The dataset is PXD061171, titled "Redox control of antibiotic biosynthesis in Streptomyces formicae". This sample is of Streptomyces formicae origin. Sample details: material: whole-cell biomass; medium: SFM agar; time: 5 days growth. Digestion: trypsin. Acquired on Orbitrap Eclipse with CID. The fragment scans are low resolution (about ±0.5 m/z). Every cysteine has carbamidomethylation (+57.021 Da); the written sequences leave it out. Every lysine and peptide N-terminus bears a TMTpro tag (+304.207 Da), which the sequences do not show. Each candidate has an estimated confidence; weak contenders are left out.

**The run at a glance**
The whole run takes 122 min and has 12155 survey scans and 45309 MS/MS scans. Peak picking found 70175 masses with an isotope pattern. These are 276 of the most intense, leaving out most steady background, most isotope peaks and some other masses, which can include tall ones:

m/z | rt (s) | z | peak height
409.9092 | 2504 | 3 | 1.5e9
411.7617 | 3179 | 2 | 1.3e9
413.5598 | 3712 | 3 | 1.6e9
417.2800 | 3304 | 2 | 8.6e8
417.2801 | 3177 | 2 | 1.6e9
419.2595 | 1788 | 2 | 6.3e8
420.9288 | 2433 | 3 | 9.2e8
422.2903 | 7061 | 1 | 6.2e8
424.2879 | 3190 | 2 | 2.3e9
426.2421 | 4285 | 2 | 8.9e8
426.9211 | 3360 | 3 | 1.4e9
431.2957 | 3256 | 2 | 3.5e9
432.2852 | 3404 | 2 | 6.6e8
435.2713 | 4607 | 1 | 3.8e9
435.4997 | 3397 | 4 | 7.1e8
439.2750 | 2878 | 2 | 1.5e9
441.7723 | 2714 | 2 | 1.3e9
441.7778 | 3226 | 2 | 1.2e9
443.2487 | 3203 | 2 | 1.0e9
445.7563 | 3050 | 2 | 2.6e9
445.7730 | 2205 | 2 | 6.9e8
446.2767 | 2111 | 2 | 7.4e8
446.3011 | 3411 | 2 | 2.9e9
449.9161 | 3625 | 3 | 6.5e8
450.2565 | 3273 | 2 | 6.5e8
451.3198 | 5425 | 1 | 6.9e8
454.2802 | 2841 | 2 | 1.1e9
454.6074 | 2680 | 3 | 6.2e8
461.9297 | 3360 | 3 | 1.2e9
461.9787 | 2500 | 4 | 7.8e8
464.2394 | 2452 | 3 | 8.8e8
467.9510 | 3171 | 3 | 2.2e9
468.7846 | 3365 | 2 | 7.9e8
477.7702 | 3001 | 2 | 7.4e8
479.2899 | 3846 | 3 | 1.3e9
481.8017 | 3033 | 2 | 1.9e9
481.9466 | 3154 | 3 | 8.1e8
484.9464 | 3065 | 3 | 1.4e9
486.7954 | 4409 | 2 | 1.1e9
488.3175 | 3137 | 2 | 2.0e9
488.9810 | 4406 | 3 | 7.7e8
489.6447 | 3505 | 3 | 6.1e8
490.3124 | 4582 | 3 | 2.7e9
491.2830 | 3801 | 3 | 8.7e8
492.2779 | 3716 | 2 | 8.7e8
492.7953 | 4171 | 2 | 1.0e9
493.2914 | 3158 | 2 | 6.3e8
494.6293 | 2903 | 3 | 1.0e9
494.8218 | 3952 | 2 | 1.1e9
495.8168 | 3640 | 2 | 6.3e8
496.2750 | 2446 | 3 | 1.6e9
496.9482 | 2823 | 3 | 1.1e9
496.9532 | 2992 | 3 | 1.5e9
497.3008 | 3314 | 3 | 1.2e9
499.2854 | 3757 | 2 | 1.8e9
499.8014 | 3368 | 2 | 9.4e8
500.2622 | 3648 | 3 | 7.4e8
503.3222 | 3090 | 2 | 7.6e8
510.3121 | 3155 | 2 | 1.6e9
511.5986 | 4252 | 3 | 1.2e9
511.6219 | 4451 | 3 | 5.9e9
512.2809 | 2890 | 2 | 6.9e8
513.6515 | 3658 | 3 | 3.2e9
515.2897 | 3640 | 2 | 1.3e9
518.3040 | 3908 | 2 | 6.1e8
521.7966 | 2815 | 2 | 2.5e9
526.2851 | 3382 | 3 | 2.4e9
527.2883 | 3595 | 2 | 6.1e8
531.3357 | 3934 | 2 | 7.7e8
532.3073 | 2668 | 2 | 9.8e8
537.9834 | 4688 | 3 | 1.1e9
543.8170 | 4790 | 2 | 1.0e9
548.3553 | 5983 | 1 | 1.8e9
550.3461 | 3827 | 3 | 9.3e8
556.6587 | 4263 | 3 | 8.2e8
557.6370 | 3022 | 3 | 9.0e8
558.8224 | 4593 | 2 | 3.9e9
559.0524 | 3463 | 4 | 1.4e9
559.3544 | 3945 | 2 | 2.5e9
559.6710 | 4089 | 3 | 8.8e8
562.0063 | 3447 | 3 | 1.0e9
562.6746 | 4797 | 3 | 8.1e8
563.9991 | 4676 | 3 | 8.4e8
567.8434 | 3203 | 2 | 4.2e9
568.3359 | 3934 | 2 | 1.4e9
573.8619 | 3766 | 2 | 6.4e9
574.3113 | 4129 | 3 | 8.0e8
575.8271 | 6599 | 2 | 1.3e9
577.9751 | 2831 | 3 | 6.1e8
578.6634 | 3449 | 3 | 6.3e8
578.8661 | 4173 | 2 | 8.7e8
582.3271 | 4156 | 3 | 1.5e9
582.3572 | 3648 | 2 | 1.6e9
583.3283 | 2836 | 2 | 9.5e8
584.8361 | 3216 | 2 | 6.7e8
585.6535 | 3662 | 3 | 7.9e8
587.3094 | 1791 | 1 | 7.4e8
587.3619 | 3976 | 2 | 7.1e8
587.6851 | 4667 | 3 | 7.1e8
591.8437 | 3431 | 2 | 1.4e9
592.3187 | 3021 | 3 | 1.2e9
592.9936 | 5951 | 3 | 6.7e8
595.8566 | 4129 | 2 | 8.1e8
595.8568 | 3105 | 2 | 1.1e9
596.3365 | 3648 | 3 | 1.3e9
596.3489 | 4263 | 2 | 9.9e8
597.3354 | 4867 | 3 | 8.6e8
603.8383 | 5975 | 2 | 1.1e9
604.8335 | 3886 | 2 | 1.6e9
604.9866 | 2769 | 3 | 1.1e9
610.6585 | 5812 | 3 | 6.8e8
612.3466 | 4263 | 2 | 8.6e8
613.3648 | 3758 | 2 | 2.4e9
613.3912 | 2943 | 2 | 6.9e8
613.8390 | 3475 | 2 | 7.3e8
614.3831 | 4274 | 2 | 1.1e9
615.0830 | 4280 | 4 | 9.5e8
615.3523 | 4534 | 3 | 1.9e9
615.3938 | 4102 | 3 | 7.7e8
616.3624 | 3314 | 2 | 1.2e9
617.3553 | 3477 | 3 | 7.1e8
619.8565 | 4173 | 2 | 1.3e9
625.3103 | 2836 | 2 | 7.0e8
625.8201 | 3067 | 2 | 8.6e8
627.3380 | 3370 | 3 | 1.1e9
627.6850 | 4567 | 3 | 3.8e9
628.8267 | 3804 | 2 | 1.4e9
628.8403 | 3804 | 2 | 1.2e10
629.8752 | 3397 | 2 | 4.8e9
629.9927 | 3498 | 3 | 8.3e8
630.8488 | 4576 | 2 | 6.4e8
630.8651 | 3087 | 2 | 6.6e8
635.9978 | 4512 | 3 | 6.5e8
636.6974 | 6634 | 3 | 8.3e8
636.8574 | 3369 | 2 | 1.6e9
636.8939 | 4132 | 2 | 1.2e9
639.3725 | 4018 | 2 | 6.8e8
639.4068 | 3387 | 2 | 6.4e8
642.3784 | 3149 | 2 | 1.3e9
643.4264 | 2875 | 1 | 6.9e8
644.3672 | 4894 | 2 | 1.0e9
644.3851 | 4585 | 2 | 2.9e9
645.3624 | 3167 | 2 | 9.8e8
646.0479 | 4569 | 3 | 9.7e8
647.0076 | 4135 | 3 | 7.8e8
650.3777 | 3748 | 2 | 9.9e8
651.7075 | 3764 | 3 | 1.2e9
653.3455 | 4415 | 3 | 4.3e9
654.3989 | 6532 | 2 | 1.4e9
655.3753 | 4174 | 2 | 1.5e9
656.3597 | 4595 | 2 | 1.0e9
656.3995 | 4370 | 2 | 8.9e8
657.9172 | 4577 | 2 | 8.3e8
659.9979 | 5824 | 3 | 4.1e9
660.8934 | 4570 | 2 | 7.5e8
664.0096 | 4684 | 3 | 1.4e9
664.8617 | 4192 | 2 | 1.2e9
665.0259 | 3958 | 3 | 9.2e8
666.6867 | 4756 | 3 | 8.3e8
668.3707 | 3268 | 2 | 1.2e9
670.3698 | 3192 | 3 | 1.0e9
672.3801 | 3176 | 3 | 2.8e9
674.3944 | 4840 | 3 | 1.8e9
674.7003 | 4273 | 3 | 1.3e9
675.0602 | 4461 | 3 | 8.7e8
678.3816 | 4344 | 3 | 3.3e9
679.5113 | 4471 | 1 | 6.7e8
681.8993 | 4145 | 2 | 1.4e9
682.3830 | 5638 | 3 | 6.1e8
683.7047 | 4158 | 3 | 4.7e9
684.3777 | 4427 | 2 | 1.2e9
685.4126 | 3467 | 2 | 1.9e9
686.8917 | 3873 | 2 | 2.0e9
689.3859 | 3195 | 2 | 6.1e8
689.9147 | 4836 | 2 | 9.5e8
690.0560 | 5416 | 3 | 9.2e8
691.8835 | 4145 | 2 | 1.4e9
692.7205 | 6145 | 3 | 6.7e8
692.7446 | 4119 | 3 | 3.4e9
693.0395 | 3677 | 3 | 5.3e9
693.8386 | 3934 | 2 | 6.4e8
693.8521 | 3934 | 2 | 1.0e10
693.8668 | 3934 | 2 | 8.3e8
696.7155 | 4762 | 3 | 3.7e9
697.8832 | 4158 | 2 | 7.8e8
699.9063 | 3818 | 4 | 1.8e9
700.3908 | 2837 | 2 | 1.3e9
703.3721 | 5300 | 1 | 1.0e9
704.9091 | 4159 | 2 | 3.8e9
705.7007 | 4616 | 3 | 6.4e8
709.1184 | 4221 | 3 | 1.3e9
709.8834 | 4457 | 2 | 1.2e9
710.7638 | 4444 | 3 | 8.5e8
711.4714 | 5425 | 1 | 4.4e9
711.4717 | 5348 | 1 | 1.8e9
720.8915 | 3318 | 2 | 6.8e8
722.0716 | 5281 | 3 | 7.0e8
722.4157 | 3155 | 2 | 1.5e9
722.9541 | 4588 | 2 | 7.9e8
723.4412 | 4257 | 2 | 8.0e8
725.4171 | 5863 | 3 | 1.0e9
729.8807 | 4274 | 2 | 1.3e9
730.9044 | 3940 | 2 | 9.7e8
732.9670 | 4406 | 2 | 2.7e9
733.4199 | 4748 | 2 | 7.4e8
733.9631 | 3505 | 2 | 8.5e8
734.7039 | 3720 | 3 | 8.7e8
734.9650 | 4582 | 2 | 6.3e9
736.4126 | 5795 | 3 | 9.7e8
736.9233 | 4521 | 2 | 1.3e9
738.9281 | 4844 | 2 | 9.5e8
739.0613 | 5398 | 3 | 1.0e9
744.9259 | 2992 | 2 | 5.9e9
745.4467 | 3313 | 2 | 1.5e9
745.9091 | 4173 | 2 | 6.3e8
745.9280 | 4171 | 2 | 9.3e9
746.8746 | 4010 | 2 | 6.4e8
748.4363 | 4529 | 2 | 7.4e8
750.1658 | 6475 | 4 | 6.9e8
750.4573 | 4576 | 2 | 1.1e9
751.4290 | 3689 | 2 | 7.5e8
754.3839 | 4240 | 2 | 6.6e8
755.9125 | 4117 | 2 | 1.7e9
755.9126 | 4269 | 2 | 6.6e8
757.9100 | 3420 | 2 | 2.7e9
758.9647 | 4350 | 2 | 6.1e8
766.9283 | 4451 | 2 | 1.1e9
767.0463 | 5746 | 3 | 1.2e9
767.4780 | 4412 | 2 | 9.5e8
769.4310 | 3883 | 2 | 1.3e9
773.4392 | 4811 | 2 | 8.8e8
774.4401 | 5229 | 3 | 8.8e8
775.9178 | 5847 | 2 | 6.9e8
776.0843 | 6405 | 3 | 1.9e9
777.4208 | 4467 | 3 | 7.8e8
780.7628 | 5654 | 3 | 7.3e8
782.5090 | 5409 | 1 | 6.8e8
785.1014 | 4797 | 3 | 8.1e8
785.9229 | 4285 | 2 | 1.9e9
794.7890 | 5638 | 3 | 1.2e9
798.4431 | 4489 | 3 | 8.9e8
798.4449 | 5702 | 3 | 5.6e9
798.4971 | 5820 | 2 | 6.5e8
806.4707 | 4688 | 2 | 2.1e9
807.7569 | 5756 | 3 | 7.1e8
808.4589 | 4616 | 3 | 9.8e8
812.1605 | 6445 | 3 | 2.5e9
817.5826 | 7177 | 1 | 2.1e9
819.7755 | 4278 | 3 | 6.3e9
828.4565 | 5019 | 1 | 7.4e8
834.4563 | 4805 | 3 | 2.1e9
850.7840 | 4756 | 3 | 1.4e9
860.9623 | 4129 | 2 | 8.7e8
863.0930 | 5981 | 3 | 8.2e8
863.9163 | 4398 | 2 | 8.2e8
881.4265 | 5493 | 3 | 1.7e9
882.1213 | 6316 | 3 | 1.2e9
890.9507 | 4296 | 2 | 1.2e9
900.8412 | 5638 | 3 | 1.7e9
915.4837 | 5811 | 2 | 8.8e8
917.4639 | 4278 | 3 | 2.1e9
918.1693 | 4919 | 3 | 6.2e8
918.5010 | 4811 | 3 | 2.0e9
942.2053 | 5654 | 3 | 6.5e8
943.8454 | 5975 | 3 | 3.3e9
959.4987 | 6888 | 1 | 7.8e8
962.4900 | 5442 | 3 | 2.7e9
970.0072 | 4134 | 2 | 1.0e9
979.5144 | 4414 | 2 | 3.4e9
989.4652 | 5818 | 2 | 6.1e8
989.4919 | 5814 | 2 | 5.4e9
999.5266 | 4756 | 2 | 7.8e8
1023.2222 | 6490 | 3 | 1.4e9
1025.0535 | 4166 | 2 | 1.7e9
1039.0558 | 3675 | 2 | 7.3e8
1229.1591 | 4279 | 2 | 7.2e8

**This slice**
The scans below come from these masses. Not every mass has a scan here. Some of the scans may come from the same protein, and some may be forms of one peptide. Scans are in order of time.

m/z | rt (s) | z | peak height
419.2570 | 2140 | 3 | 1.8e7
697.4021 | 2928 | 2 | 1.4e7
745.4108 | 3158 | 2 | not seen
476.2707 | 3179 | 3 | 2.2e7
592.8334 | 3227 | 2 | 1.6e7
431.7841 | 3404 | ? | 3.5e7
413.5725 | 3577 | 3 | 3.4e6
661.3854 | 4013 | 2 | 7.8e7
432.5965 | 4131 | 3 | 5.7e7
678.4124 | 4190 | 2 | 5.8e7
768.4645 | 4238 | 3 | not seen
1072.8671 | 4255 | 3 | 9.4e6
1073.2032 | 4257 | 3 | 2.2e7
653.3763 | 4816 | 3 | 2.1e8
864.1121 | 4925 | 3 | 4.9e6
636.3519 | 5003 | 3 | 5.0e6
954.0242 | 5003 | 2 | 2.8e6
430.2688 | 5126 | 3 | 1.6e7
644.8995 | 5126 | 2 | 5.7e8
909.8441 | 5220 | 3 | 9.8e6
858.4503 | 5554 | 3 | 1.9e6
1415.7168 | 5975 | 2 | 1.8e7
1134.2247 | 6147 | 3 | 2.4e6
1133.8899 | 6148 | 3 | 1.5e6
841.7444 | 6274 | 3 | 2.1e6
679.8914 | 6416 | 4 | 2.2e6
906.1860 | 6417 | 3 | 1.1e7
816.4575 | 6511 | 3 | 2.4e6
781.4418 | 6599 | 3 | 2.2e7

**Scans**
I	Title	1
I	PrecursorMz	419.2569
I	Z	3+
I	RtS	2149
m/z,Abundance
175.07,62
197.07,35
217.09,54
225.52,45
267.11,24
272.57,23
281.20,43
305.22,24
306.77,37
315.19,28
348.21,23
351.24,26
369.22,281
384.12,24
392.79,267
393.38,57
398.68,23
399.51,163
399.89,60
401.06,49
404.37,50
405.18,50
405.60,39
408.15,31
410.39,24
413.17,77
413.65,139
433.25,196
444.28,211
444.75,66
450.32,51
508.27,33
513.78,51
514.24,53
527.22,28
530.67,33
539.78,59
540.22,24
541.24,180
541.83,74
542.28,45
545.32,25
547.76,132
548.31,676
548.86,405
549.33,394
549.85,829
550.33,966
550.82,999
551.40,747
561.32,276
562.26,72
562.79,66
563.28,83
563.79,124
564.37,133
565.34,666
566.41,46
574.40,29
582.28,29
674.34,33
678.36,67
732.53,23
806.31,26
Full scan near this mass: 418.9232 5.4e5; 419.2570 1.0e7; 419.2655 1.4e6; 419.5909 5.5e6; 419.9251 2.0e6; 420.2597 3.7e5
Hits:
#1 QQLGRPPR - 0.99
Source protein: Putative toxin to DivIC (KY5_3291c, A0A291Q9D8)
Annotation:
- y1, 175.07
- y3, 369.22
- y5, 582.28
- b1, 433.25
- b2, 561.32
- b3, 674.34
- b5++, 444.28
- b7++, 541.24
- precursor-H2O+++, 413.65
- b2 isotope, 562.26

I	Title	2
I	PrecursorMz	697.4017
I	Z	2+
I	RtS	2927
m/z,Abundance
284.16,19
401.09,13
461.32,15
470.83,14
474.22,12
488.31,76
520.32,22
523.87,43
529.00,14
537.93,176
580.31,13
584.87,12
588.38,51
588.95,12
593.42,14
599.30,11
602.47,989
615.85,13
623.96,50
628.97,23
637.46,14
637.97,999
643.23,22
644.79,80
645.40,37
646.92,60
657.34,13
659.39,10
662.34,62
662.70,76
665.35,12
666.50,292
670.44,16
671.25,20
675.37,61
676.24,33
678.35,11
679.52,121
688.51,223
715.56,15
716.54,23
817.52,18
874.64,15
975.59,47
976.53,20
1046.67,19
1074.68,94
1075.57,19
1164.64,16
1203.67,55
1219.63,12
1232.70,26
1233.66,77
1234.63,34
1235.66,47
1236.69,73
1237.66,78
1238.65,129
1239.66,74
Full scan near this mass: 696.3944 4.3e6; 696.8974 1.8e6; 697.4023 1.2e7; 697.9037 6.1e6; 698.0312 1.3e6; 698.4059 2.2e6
Hits:
#1 RLAATGTVEAT - 0.99
Source protein: Zinc protease (KY5_5974, A0A291QHB9)
Annotation:
- y5, 520.32
- b3, 645.40
- b4, 716.54
- b7, 975.59
- b8, 1074.68
- b8++, 537.93
- b9, 1203.67
- b9++, 602.47
- b10++, 637.97
- b7 isotope, 976.53
- b8 isotope, 1075.57

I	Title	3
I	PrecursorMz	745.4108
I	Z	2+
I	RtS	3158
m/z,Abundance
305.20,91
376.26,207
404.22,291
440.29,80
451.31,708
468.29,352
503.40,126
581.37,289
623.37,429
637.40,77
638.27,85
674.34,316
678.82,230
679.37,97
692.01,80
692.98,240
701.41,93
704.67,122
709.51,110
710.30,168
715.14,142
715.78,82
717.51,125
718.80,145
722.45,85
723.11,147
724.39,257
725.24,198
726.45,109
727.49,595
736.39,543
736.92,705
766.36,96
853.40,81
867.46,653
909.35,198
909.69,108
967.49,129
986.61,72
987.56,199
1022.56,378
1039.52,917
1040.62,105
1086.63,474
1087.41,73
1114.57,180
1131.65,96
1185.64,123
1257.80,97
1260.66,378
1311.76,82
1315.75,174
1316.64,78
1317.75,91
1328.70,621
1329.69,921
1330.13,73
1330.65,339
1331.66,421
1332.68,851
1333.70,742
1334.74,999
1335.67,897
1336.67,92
Hits:
#1 AFNEGTDK - 0.95
Source protein: Zinc protease (KY5_5974, A0A291QHB9)
Annotation:
- y1, 451.31
- y4, 724.39
- y5, 853.40
- y6, 967.49
- y7, 1114.57
- b1, 376.26
- b3, 637.40
- b4, 766.36
- b7, 1039.52
- precursor-H2O++, 736.39
- b7 isotope, 1040.62

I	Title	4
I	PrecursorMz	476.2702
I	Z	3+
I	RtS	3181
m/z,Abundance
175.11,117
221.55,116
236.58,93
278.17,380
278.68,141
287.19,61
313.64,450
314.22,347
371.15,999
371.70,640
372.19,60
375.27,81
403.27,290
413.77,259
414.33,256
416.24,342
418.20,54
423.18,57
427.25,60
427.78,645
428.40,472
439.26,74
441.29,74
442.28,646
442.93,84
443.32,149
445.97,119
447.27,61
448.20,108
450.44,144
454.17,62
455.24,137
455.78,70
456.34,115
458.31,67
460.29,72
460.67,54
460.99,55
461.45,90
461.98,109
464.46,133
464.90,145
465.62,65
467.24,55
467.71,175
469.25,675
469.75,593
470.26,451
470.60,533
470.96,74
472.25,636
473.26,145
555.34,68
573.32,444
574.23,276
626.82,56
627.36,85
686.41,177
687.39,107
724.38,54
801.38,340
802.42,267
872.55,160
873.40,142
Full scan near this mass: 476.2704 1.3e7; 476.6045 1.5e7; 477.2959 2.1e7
Hits:
#1 HLADLTPAER - 0.99
Source protein: Probable dual-specificity RNA methyltransferase RlmN (rlmN, A0A291QH92)
Annotation:
- y1, 175.11
- y3, 375.27
- y4, 472.25
- y5, 573.32
- y6, 686.41
- y7, 801.38
- y8, 872.55
- b1, 442.28
- b2, 555.34
- b3++, 313.64
- b4++, 371.15
- b5++, 427.78
- b9++, 626.82
- y4-H2O, 454.17
- y4-NH3, 455.24
- b6-H2O++, 469.25
- a1, 414.33
- b2++ or y5-H2O++, 278.17
- y4 isotope, 473.26

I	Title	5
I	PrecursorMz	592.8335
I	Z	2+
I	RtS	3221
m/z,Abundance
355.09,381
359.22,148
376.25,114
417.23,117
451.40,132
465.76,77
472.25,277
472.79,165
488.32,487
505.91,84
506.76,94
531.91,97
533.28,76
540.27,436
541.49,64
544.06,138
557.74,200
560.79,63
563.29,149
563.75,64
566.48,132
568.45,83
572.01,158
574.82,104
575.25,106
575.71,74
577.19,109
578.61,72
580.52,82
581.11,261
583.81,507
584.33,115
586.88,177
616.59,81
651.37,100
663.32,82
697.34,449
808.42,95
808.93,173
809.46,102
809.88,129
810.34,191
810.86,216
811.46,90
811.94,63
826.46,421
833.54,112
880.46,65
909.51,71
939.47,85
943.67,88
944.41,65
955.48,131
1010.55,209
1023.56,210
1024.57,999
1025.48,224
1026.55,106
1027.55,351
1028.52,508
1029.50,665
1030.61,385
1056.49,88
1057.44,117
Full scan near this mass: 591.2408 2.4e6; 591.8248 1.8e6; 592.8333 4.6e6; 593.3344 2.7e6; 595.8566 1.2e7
Hits:
#1 ASYAELAR - 0.99
Source protein: Leucine-responsive regulatory protein, regulator for leucine (Or lrp) regulon and high-affinity branched-chain amino acid transport system (KY5_0429, A0A291Q1R0)
Annotation:
- y3, 359.22
- y4, 488.32
- y7, 809.46
- b1, 376.25
- b4, 697.34
- b5, 826.46
- b6, 939.47
- b7, 1010.55
- b5-H2O, 808.42
- precursor-H2O++, 583.81

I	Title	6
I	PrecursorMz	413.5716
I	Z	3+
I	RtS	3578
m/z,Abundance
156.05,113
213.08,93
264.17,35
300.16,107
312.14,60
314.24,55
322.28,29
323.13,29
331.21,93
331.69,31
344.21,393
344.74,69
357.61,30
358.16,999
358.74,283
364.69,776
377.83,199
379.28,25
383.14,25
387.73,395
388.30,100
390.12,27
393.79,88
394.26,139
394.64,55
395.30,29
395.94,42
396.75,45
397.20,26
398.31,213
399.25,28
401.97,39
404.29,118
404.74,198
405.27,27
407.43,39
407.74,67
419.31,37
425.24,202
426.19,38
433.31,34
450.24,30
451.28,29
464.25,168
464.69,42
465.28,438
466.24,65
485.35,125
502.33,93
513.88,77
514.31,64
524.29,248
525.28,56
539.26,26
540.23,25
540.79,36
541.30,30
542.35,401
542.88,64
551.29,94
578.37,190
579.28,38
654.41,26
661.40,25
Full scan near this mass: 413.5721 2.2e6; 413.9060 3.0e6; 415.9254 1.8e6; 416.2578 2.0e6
Hits:
#1 CLHVLVGH - 0.99
Source protein: Putative toxin to DivIC (KY5_3291c, A0A291Q9D8)
Annotation:
- y1, 156.05
- y2, 213.08
- y3, 312.14
- y4, 425.24
- y5, 524.29
- y6, 661.40
- y6++, 331.21
- y7++, 387.73
- b1, 465.28
- b2, 578.37
- b3++, 358.16
- b5++, 464.25
- b7++, 542.35
- y4 isotope, 426.19
- b1 isotope, 466.24
- y5 isotope, 525.28
- b2 isotope, 579.28

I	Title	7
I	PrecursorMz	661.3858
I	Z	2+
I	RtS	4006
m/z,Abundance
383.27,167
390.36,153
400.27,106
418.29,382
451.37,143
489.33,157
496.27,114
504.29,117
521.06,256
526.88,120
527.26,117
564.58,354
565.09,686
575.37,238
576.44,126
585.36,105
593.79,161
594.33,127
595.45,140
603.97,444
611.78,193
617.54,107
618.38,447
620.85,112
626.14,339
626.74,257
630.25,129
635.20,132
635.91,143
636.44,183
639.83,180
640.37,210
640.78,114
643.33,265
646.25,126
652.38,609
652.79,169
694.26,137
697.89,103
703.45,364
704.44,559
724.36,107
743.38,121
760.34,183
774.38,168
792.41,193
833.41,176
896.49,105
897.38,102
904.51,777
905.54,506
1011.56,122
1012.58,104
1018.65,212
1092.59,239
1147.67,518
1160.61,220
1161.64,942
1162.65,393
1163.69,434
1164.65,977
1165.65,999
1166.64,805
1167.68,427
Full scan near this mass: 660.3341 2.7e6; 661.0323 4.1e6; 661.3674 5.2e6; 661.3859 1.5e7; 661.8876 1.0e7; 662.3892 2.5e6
Hits:
#1 LAESSILER - 0.99
Source protein: DNA integrity scanning protein DisA (disA, A0A291QDF0)
Annotation:
- y6, 704.44
- y7, 833.41
- y8, 904.51
- b1, 418.29
- b2, 489.33
- b3, 618.38
- b5, 792.41
- b7, 1018.65
- b8, 1147.67
- y3-NH3, 400.27
- b5-H2O, 774.38
- a1, 390.36
- precursor-H2O++, 652.38

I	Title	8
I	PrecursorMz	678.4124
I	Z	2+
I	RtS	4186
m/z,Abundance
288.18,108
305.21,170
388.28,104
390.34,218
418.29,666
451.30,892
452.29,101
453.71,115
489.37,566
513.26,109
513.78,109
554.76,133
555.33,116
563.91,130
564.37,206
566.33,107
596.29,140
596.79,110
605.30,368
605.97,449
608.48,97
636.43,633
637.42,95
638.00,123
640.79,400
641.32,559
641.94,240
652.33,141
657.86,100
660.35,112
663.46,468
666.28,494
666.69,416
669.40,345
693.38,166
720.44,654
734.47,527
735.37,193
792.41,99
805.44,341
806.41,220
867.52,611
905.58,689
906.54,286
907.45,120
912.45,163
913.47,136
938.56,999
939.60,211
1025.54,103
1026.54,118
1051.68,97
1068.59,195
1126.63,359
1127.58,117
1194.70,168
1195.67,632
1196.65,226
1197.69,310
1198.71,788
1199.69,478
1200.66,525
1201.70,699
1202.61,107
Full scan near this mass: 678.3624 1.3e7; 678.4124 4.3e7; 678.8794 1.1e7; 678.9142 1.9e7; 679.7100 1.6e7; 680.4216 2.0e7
Hits:
#1 IAFGPDK - 0.99
Source protein: Glucose/Sorbosone dehydrogenase domain-containing protein (KY5_5667c, A0A291QGX3)
Annotation:
- y1, 451.30
- y2, 566.33
- y3, 663.46
- y4, 720.44
- y5, 867.52
- y6, 938.56
- b1, 418.29
- b2, 489.37
- b3, 636.43
- b4, 693.38
- b6, 905.58
- a1, 390.34
- a3, 608.48
- precursor-H2O++, 669.40
- y1 isotope, 452.29
- b3 isotope, 637.42
- b6 isotope, 906.54
- y6 isotope, 939.60

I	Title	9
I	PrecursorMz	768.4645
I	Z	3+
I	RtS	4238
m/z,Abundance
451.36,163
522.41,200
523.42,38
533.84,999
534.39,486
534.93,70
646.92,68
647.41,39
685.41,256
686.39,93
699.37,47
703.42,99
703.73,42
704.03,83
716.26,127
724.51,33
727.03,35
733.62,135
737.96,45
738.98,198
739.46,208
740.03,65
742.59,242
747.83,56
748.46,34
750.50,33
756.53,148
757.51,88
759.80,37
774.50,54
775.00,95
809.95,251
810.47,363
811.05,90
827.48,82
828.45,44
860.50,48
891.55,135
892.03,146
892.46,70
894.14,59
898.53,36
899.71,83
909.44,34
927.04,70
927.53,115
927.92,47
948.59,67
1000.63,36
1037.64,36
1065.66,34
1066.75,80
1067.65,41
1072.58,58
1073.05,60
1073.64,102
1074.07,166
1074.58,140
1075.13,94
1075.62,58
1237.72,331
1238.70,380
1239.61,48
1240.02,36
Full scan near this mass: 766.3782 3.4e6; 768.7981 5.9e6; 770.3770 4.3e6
Hits:
#1 LKTDPELAAAYAK - 0.99
Source protein: Putative toxin to DivIC (KY5_3291c, A0A291Q9D8)
Annotation:
- y1, 451.36
- y2, 522.41
- y3, 685.41
- y4, 756.53
- y5, 827.48
- y6, 898.53
- y9, 1237.72
- b4, 1066.75
- b4++, 533.84
- b6++, 646.92
- b7++, 703.42
- b8++, 738.98
- b9++, 774.50
- b10++, 809.95
- b11++, 891.55
- b12++, 927.53
- y2 isotope, 523.42
- y3 isotope, 686.39
- y4 isotope, 757.51
- y5 isotope, 828.45
- b4 isotope, 1067.65

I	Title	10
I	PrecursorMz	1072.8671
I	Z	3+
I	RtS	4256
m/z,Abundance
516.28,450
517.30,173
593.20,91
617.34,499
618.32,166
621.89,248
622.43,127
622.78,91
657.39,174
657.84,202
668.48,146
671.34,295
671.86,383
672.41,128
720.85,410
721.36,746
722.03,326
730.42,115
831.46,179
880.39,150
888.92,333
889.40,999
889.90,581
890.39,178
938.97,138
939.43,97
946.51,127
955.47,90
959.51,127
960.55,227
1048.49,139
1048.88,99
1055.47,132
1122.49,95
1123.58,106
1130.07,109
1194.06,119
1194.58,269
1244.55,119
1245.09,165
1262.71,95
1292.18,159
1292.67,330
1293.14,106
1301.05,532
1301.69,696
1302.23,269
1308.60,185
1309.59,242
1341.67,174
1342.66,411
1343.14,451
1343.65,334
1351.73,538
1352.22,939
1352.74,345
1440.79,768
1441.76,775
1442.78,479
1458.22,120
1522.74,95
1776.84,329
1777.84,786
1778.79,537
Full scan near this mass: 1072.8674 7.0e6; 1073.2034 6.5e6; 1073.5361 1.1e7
Hits:
#1 HLIANGCDGVVPNGSLGEYQTLTPDER - 0.90
Source protein: 1-pyrroline-4-hydroxy-2-carboxylate deaminase (KY5_6954c, A0A291QK70)
Annotation:
- y4, 516.28
- y5, 617.34
- y6, 730.42
- y7, 831.46
- y8, 959.51
- y9, 1122.49
- y11, 1308.60
- y16, 1776.84
- y16++, 888.92
- b3, 668.48
- b9++, 621.89
- b10, 1341.67
- b10++, 671.34
- b11, 1440.79
- b11++, 720.85
- b16++, 955.47
- b18++, 1048.49
- b20++, 1194.06
- b21++, 1244.55
- b22++, 1301.05
- y4 isotope, 517.30
- y5 isotope, 618.32
- b11 isotope, 1441.76

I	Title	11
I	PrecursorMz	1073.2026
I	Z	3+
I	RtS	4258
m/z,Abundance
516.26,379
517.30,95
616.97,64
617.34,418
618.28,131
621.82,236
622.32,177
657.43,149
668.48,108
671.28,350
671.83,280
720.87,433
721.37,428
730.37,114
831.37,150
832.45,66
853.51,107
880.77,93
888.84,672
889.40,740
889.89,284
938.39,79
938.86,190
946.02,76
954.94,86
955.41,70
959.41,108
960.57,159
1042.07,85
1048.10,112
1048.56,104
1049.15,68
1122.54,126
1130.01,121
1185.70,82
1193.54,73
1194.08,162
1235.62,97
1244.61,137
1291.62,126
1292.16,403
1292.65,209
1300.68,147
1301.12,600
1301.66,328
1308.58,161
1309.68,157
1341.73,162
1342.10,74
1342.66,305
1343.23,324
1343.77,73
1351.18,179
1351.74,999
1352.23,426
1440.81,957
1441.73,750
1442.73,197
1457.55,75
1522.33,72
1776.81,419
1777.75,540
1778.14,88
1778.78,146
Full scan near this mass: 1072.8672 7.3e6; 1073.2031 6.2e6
Hits:
#1 HLIANGCDGVVPN[+0.9840]GSLGEYQTLTPDER - 0.45
#2 HLIANGCDGVVPNGSLGEYQTLTPDER picked at isotope +1 - 0.20
#3 HLIAN[+0.9840]GCDGVVPNGSLGEYQTLTPDER - 0.20
Deamidation and a 13C precursor both add about 1 Da.
Source protein: 1-pyrroline-4-hydroxy-2-carboxylate deaminase (KY5_6954c, A0A291QK70)
Annotation, taking the likeliest candidate:
- y4, 516.26
- y5, 617.34
- y6, 730.37
- y7, 831.37
- y8, 959.41
- y9, 1122.54
- y11, 1308.58
- y16, 1777.75
- y16++, 889.40
- y17++, 938.86
- b3, 668.48
- b5, 853.51
- b8, 1185.70
- b9++, 621.82
- b10, 1341.73
- b10++, 671.28
- b11, 1440.81
- b11++, 720.87
- b16++, 955.41
- b18++, 1048.56
- b19++, 1130.01
- b20++, 1194.08
- b21++, 1244.61
- b22++, 1301.12
- b23++, 1351.74
- b25++, 1457.55
- b26++, 1522.33
- y11-NH3, 1291.62
- b21-H2O++, 1235.62
- b22-H2O++, 1292.16
- b23-H2O++, 1342.66
- y4 isotope, 517.30
- y5 isotope, 618.28
- y7 isotope, 832.45
- y11 isotope, 1309.68
- b11 isotope, 1441.73

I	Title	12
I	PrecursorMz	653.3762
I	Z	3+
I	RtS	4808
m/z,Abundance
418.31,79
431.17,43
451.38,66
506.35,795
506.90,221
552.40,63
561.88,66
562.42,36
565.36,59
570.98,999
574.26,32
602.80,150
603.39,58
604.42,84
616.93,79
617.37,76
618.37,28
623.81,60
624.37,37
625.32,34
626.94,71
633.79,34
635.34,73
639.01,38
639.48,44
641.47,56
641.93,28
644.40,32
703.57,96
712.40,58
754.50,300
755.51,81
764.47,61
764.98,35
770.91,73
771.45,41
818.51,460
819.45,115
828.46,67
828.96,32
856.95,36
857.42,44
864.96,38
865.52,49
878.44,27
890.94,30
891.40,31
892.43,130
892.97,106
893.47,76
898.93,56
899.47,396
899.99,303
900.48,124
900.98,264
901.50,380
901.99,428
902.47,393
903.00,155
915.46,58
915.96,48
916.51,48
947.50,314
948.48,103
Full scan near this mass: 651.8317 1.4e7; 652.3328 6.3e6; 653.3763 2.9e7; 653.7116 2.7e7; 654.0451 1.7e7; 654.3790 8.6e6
Hits:
#1 LWVDETRPLLQGAR - 0.99
Source protein: Methylthioribose-1-phosphate isomerase (mtnA, A0A291Q9K0)
Annotation:
- y7, 754.50
- y9++, 506.35
- y10++, 570.98
- y13++, 770.91
- b1, 418.31
- b2, 604.42
- b3, 703.57
- b4, 818.51
- b5, 947.50
- b7++, 602.80
- b10++, 764.47
- b11++, 828.46
- b13++, 892.43
- y7 isotope, 755.51
- b4 isotope, 819.45
- b5 isotope, 948.48

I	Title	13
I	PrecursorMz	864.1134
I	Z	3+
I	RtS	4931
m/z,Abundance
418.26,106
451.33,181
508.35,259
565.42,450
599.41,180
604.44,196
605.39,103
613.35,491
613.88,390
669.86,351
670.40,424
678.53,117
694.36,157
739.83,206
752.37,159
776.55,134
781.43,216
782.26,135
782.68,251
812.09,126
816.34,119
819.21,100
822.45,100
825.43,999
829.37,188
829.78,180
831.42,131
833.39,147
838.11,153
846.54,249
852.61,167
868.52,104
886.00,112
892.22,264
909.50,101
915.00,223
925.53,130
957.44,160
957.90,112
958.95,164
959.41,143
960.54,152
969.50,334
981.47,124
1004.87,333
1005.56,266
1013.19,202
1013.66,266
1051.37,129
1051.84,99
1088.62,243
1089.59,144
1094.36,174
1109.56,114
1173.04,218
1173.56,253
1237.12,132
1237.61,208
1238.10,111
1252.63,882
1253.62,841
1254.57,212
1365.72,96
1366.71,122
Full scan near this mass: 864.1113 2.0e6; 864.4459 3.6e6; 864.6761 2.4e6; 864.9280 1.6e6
Hits:
#1 LADQVEQHLPDDFQAQLYR - 0.99
Source protein: Zinc protease (KY5_5974, A0A291QHB9)
Annotation:
- y3, 451.33
- y7, 925.53
- y10, 1252.63
- y11, 1365.72
- y12++, 752.37
- y13++, 816.34
- y17++, 1051.37
- b1, 418.26
- b3, 604.44
- b5, 831.42
- b6, 960.54
- b7, 1088.62
- b8++, 613.35
- b9++, 669.86
- b12++, 833.39
- b3 isotope, 605.39
- b7 isotope, 1089.59
- y10 isotope, 1253.62

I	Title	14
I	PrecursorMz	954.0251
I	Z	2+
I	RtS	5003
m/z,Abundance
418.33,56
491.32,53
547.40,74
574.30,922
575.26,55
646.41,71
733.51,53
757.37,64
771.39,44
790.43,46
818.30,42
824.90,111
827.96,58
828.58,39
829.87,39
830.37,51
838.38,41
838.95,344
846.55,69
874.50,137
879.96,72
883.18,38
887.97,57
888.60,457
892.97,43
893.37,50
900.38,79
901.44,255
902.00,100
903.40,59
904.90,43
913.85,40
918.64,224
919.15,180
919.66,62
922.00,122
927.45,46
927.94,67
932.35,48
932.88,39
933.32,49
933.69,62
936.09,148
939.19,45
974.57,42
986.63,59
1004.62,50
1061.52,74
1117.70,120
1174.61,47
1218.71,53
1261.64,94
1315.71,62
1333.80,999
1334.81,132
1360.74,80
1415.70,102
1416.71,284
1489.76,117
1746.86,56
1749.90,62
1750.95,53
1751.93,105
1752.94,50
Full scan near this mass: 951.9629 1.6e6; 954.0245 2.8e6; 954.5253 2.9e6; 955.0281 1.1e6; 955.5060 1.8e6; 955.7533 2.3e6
Hits:
#1 IEVSLSAITDPSTGGR - 0.99
Source protein: Zinc carboxypeptidase (KY5_1872c, A0A291Q522)
Annotation:
- y6, 574.30
- y8, 790.43
- y9, 903.40
- y10, 974.57
- y11, 1061.52
- y12, 1174.61
- y13, 1261.64
- y14, 1360.74
- y15, 1489.76
- b1, 418.33
- b2, 547.40
- b3, 646.41
- b4, 733.51
- b5, 846.55
- b6, 933.69
- b7, 1004.62
- b8, 1117.70
- b9, 1218.71
- b10, 1333.80
- b5-H2O, 828.58
- b7-H2O, 986.63
- b10-H2O, 1315.71
- y6 isotope, 575.26
- b10 isotope, 1334.81

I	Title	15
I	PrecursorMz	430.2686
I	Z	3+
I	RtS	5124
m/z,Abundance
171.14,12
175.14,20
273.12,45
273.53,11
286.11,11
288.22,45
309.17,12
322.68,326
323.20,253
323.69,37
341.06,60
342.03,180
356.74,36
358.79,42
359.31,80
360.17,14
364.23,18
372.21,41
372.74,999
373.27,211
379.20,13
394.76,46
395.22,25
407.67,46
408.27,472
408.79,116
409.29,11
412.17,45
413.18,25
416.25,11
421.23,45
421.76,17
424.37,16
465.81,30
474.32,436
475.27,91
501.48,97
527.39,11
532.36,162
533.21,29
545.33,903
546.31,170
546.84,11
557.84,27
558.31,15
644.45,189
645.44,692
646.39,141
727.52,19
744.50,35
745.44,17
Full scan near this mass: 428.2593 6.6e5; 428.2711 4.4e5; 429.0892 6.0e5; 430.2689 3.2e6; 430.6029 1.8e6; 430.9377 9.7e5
Hits:
#1 GLGLVADALR - 0.99
Source protein: Zinc protease (KY5_5974, A0A291QHB9)
Annotation:
- y2, 288.22
- y3, 359.31
- y4, 474.32
- y5, 545.33
- y5++, 273.12
- y6, 644.45
- y6++, 322.68
- y8++, 407.67
- b3, 532.36
- b4, 645.44
- b5, 744.50
- b5++, 372.74
- b7++, 465.81
- b8++, 501.48
- b9++, 557.84
- y3 isotope, 360.17
- b3 isotope, 533.21
- y5 isotope, 546.31
- b4 isotope, 646.39
- b5 isotope, 745.44

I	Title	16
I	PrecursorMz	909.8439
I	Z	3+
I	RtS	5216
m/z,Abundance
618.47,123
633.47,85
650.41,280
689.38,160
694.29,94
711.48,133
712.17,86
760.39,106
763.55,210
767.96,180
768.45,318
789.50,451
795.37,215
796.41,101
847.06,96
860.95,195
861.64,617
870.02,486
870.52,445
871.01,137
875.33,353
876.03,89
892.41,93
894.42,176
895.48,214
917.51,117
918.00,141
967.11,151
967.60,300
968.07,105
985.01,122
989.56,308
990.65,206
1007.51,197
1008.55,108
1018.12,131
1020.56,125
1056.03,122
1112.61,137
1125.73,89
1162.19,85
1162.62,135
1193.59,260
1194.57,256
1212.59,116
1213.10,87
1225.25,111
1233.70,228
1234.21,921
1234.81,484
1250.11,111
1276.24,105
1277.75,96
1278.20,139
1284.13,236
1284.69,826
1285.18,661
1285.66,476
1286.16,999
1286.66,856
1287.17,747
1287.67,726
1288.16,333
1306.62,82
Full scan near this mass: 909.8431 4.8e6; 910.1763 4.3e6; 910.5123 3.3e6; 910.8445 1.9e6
Hits:
#1 TVLAAGGDKLWLVTSETDSR - 0.99
Source protein: Glucose/Sorbosone dehydrogenase domain-containing protein (KY5_5667c, A0A291QGX3)
Annotation:
- y6, 694.29
- y7, 795.37
- y8, 894.42
- y9, 1007.51
- y10, 1193.59
- y11, 1306.62
- y12++, 870.02
- b3, 618.47
- b4, 689.38
- b5, 760.39
- b8, 989.56
- b9++, 711.48
- b10++, 768.45
- b12++, 917.51
- b13++, 967.11
- b16++, 1125.73
- b18++, 1233.70
- b11++ or y12-H2O++, 860.95
- y7 isotope, 796.41
- b8 isotope, 990.65
- y9 isotope, 1008.55

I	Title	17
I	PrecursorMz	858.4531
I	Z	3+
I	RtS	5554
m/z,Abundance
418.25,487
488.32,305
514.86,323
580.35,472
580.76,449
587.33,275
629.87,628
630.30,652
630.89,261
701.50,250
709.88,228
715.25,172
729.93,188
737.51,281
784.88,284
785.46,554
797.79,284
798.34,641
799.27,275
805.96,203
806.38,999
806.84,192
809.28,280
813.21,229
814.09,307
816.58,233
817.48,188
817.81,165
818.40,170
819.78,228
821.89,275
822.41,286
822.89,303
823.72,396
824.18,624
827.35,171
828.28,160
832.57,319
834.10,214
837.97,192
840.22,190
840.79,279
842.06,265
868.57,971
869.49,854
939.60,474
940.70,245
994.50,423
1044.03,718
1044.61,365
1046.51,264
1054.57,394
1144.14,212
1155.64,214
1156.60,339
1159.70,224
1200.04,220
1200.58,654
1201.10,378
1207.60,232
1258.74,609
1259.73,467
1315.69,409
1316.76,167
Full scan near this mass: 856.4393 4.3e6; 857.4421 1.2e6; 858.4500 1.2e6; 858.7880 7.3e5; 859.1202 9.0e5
Hits:
#1 LPGEESELVCTDAPALVEAIR - 0.99
Source protein: Methylthioribose-1-phosphate isomerase (mtnA, A0A291Q9K0)
Annotation:
- y4, 488.32
- y5, 587.33
- y8, 868.57
- y9, 939.60
- y10, 1054.57
- y11, 1155.64
- y12, 1315.69
- b1, 418.25
- b4, 701.50
- b7, 1046.51
- b8, 1159.70
- b9, 1258.74
- b10++, 709.88
- b16++, 994.50
- b17++, 1044.03
- b20++, 1200.58
- y9 isotope, 940.70
- b9 isotope, 1259.73
- y12 isotope, 1316.76

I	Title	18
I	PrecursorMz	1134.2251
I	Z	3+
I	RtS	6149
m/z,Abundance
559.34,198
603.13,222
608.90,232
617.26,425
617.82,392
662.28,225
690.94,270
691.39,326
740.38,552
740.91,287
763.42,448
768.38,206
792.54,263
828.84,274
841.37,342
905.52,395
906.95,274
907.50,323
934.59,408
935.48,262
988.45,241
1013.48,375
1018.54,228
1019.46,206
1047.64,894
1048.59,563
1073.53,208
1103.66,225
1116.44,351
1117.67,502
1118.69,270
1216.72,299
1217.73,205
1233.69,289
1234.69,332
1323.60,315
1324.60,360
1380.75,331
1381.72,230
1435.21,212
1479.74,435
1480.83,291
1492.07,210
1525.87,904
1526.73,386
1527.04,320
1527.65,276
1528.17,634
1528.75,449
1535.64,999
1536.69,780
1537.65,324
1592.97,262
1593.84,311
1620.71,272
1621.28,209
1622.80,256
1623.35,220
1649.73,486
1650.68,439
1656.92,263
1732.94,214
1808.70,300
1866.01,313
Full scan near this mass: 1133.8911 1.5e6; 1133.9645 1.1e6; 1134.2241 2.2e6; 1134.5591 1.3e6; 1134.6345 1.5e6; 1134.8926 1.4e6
Hits:
#1 LVNSSELWFVLSANPDGYDFTHAADGNR picked at isotope +1 - 0.50
#2 LVN[+0.9840]SSELWFVLSANPDGYDFTHAADGNR - 0.25
#3 LVNSSELWFVLSAN[+0.9840]PDGYDFTHAADGNR - 0.20
Deamidation and a 13C precursor both add about 1 Da.
Source protein: Zinc carboxypeptidase (KY5_1872c, A0A291Q522)
Annotation, taking the likeliest candidate:
- y7, 740.38
- y8, 841.37
- y9, 988.45
- y10, 1103.66
- y12, 1323.60
- y12++, 662.28
- y14, 1535.64
- y14++, 768.38
- y15, 1649.73
- y27++, 1492.07
- b6, 934.59
- b7, 1047.64
- b9, 1380.75
- b9++, 690.94
- b10, 1479.74
- b11, 1592.97
- b23++, 1435.21
- b25++, 1528.17
- b8-NH3, 1216.72
- b13-H2O, 1732.94
- b8 or y22++, 1233.69
- b6 isotope, 935.48
- b7 isotope, 1048.59
- b8-NH3 isotope, 1217.73
- b9 isotope, 1381.72
- b10 isotope, 1480.83
- y14 isotope, 1536.69
- b11 isotope, 1593.84
- y15 isotope, 1650.68

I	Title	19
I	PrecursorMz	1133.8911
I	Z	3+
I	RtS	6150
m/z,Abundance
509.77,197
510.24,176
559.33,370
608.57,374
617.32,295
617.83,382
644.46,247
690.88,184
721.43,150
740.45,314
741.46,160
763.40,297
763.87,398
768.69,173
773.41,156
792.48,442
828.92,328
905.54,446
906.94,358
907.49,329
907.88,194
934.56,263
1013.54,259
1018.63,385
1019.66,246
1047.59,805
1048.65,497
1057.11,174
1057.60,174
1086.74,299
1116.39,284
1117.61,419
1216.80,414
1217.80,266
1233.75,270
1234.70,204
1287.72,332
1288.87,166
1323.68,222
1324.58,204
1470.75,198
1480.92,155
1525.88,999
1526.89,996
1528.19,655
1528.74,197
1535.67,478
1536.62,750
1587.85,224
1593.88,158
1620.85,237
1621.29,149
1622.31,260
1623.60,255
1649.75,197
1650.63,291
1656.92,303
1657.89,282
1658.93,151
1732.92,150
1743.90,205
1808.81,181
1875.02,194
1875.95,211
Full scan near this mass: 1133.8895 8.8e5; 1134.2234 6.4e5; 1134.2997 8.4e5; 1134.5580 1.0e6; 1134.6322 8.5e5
Hits:
#1 LVNSSELWFVLSANPDGYDFTHAADGNR - 0.90
Source protein: Zinc carboxypeptidase (KY5_1872c, A0A291Q522)
Annotation:
- y7, 740.45
- y12, 1323.68
- y14, 1535.67
- y14++, 768.69
- y15, 1649.75
- b6, 934.56
- b7, 1047.59
- b25++, 1528.19
- b13-H2O, 1732.92
- b8 or y22++, 1233.75
- y7 isotope, 741.46
- b7 isotope, 1048.65
- y12 isotope, 1324.58

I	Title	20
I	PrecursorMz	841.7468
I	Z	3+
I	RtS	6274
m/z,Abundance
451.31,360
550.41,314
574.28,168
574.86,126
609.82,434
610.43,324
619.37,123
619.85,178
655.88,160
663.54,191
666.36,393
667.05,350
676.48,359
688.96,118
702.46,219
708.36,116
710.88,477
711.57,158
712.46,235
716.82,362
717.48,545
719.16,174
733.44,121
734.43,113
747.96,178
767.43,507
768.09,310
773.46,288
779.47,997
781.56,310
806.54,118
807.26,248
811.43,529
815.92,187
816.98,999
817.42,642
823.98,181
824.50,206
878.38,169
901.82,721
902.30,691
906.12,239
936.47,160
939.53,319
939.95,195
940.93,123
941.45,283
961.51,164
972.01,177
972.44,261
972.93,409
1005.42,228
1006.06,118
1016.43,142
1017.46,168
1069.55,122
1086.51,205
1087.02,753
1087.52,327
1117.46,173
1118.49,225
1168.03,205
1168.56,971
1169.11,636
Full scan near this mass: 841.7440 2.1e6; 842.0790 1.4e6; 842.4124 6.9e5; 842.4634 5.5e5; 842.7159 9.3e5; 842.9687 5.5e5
Hits:
#1 TGGNVDLGEALTDDFAQYYLG - 0.60
Source protein: Zinc carboxypeptidase (KY5_1872c, A0A291Q522), if the peptide is right
Annotation:
- b5, 733.44
- b7, 961.51
- b10++, 609.82
- b11++, 666.36
- b12++, 716.82
- b18++, 1087.02
- b19++, 1168.03

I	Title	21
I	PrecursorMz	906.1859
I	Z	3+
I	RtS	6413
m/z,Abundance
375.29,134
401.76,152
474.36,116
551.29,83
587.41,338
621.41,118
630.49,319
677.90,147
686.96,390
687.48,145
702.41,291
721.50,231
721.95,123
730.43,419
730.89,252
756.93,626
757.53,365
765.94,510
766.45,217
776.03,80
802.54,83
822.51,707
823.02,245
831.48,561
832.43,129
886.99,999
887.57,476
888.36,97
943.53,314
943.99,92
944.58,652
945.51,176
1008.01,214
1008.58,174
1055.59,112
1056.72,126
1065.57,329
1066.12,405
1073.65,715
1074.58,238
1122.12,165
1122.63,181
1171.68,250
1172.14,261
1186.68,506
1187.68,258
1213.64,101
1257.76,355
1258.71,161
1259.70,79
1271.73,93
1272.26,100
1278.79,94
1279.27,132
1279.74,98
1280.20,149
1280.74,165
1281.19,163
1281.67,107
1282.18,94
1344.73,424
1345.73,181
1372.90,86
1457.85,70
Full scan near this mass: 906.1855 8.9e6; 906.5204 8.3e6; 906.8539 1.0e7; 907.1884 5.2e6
Hits:
#1 LRLDEVAGTLSALEIEDLVTVR - 0.99
Source protein: DNA integrity scanning protein DisA (disA, A0A291QDF0)
Annotation:
- y3, 375.29
- y4, 474.36
- y5, 587.41
- y6, 702.41
- y7, 831.48
- y8, 944.58
- y9, 1073.65
- y10, 1186.68
- y11, 1257.76
- y12, 1344.73
- y13, 1457.85
- b3, 687.48
- b4, 802.54
- b4++, 401.76
- b7++, 551.29
- b9, 1259.70
- b9++, 630.49
- b10, 1372.90
- b10++, 686.96
- b11++, 730.43
- b12++, 765.94
- b13++, 822.51
- b14++, 886.99
- b15++, 943.53
- b16++, 1008.01
- b17++, 1065.57
- b18++, 1122.12
- b19++, 1172.14
- b21++, 1271.73
- y9-H2O, 1055.59
- b12-H2O++, 756.93
- y7 isotope, 832.43
- y8 isotope, 945.51
- y9 isotope, 1074.58
- y10 isotope, 1187.68
- y11 isotope, 1258.71
- y12 isotope, 1345.73

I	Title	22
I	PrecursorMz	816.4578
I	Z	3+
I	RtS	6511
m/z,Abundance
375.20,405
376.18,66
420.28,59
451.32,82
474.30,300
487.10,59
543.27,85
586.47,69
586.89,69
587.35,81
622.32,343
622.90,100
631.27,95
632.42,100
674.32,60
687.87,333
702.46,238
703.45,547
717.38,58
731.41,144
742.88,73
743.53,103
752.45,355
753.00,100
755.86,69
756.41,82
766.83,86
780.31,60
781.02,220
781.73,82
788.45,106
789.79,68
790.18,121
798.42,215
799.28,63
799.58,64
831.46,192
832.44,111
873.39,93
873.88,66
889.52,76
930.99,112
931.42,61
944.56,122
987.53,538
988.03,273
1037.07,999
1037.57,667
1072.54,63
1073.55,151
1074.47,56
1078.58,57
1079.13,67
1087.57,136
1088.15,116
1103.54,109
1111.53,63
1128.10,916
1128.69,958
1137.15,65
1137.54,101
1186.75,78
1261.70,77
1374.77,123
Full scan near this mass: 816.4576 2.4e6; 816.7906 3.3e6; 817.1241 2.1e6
Relative to scan 21, the neutral mass is about 269.18 Da lighter. The peaks in common include that scan's y3, y4, y5, y6, y7, y8, y9 and y10. Moved by the same mass, divided by the ion's charge: scan 21's b10 to 1103.54 (b8 here), b12++ to 631.27 (b10++ here), b13++ to 687.87 (b11++ here), b14++ to 752.45 (b12++ here), b16++ to 873.39 (b14++ here).
Hits:
#1 LDEVAGTLSALEIEDLVTVR - 0.90
Source protein: DNA integrity scanning protein DisA (disA, A0A291QDF0)
Annotation:
- y3, 375.20
- y4, 474.30
- y5, 587.35
- y6, 702.46
- y7, 831.46
- y8, 944.56
- y9, 1073.55
- y10, 1186.75
- b6, 889.52
- b8, 1103.54
- b10, 1261.70
- b10++, 631.27
- b11, 1374.77
- b11++, 687.87
- b12++, 752.45
- b14++, 873.39
- b15++, 930.99
- b16++, 987.53
- b17++, 1037.07
- b18++, 1087.57
- b19++, 1137.54
- b10-H2O++, 622.32
- b18-H2O++, 1078.58
- b19-H2O++, 1128.10
- b12-H2O++ or b4-H2O, 743.53
- y3 isotope, 376.18
- y9 isotope, 1074.47

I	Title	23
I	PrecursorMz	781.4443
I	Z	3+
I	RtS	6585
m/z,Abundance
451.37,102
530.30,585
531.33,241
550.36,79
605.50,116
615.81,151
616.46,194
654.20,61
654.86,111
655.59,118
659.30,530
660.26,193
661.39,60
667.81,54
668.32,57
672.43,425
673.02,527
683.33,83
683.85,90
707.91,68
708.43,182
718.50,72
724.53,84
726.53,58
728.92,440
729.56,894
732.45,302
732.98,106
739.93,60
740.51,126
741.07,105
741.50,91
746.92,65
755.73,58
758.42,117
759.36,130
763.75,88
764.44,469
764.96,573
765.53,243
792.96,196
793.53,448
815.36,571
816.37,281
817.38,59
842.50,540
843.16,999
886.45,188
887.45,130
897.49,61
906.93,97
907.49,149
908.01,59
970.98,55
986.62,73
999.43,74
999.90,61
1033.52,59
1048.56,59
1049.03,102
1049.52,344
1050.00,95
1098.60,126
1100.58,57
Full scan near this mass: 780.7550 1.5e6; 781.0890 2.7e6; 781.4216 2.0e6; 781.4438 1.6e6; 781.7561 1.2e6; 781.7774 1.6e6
Hits:
#1 LLTLQLDELIAGVEPERE - 0.99
Source protein: DNA integrity scanning protein DisA (disA, A0A291QDF0)
Annotation:
- y4, 530.30
- y5, 659.30
- y6, 758.42
- y7, 815.36
- y8, 886.45
- y9, 999.43
- b6, 986.62
- b9++, 672.43
- b10++, 728.92
- b11++, 764.96
- b12++, 792.96
- b13++, 842.50
- b14++, 907.49
- b17++, 1098.60
- y5 isotope, 660.26
- y7 isotope, 816.37
- y8 isotope, 887.45

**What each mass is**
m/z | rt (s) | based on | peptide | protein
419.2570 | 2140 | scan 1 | QQLGRPPR | Putative toxin to DivIC (A0A291Q9D8)
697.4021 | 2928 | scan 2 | RLAATGTVEAT | Zinc protease (A0A291QHB9)
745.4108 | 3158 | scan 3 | AFNEGTDK | Zinc protease (A0A291QHB9)
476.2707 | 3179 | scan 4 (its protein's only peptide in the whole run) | HLADLTPAER | rlmN (rests on one peptide)
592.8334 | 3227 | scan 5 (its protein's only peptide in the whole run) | ASYAELAR | Leucine-responsive regulatory protein, regulator for leucine (Or lrp) regulon and high-affinity branched-chain amino acid transport system (A0A291Q1R0) (rests on one peptide)
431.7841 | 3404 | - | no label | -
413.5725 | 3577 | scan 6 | CLHVLVGH | Putative toxin to DivIC (A0A291Q9D8)
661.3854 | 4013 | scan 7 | LAESSILER | disA
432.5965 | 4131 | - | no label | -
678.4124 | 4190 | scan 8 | IAFGPDK | Glucose/Sorbosone dehydrogenase domain-containing protein (A0A291QGX3)
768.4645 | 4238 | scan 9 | LKTDPELAAAYAK | Putative toxin to DivIC (A0A291Q9D8)
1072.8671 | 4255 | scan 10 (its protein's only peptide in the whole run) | HLIANGCDGVVPNGSLGEYQTLTPDER | 1-pyrroline-4-hydroxy-2-carboxylate deaminase (A0A291QK70) (rests on one peptide)
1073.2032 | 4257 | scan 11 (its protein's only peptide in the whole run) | HLIANGCDGVVPN[+0.9840]GSLGEYQTLTPDER (uncertain) | 1-pyrroline-4-hydroxy-2-carboxylate deaminase (A0A291QK70) (rests on one peptide)
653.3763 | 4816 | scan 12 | LWVDETRPLLQGAR | mtnA
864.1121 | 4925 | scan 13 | LADQVEQHLPDDFQAQLYR | Zinc protease (A0A291QHB9)
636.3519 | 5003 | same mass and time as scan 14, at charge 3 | IEVSLSAITDPSTGGR | Zinc carboxypeptidase (A0A291Q522)
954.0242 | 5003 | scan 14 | IEVSLSAITDPSTGGR | Zinc carboxypeptidase (A0A291Q522)
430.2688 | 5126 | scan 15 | GLGLVADALR | Zinc protease (A0A291QHB9)
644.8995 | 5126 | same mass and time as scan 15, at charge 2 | GLGLVADALR | Zinc protease (A0A291QHB9)
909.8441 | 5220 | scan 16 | TVLAAGGDKLWLVTSETDSR | Glucose/Sorbosone dehydrogenase domain-containing protein (A0A291QGX3)
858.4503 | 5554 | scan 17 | LPGEESELVCTDAPALVEAIR | mtnA
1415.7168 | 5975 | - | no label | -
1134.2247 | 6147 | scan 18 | LVNSSELWFVLSANPDGYDFTHAADGNR picked at isotope +1 (uncertain) | Zinc carboxypeptidase (A0A291Q522)
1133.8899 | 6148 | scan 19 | LVNSSELWFVLSANPDGYDFTHAADGNR | Zinc carboxypeptidase (A0A291Q522)
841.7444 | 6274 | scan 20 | TGGNVDLGEALTDDFAQYYLG (uncertain) | Zinc carboxypeptidase (A0A291Q522), if the peptide is right
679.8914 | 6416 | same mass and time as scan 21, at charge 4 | LRLDEVAGTLSALEIEDLVTVR | disA
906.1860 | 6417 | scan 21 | LRLDEVAGTLSALEIEDLVTVR | disA
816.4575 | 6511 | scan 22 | LDEVAGTLSALEIEDLVTVR | disA
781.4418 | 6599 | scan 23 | LLTLQLDELIAGVEPERE | disA

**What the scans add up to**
- Scans 1, 6 and 9: 3 peptides of Putative toxin to DivIC (KY5_3291c, A0A291Q9D8). These scans cover residues 23-30, 90-102 and 132-139 of its 177 residues.
- Scans 2, 3, 13 and 15: 4 peptides of Zinc protease (KY5_5974, A0A291QHB9). These scans cover residues 75-82, 122-131 and 392-421 of its 461 residues.
- Scans 7, 21, 22 and 23: 4 peptides of DNA integrity scanning protein DisA (disA, A0A291QDF0). These scans cover residues 177-198, 230-247 and 364-372 of its 374 residues.
- Scans 8 and 16: 2 peptides of Glucose/Sorbosone dehydrogenase domain-containing protein (KY5_5667c, A0A291QGX3). These scans cover residues 176-182 and 343-362 of its 378 residues.
- Scans 12 and 17: 2 peptides of Methylthioribose-1-phosphate isomerase (mtnA, A0A291Q9K0). These scans cover residues 45-65 and 208-221 of its 388 residues.
- Scans 14, 18 and 19: 2 peptides of Zinc carboxypeptidase (KY5_1872c, A0A291Q522). These scans cover residues 215-242 and 879-894 of its 985 residues. Scan 20 may belong here too.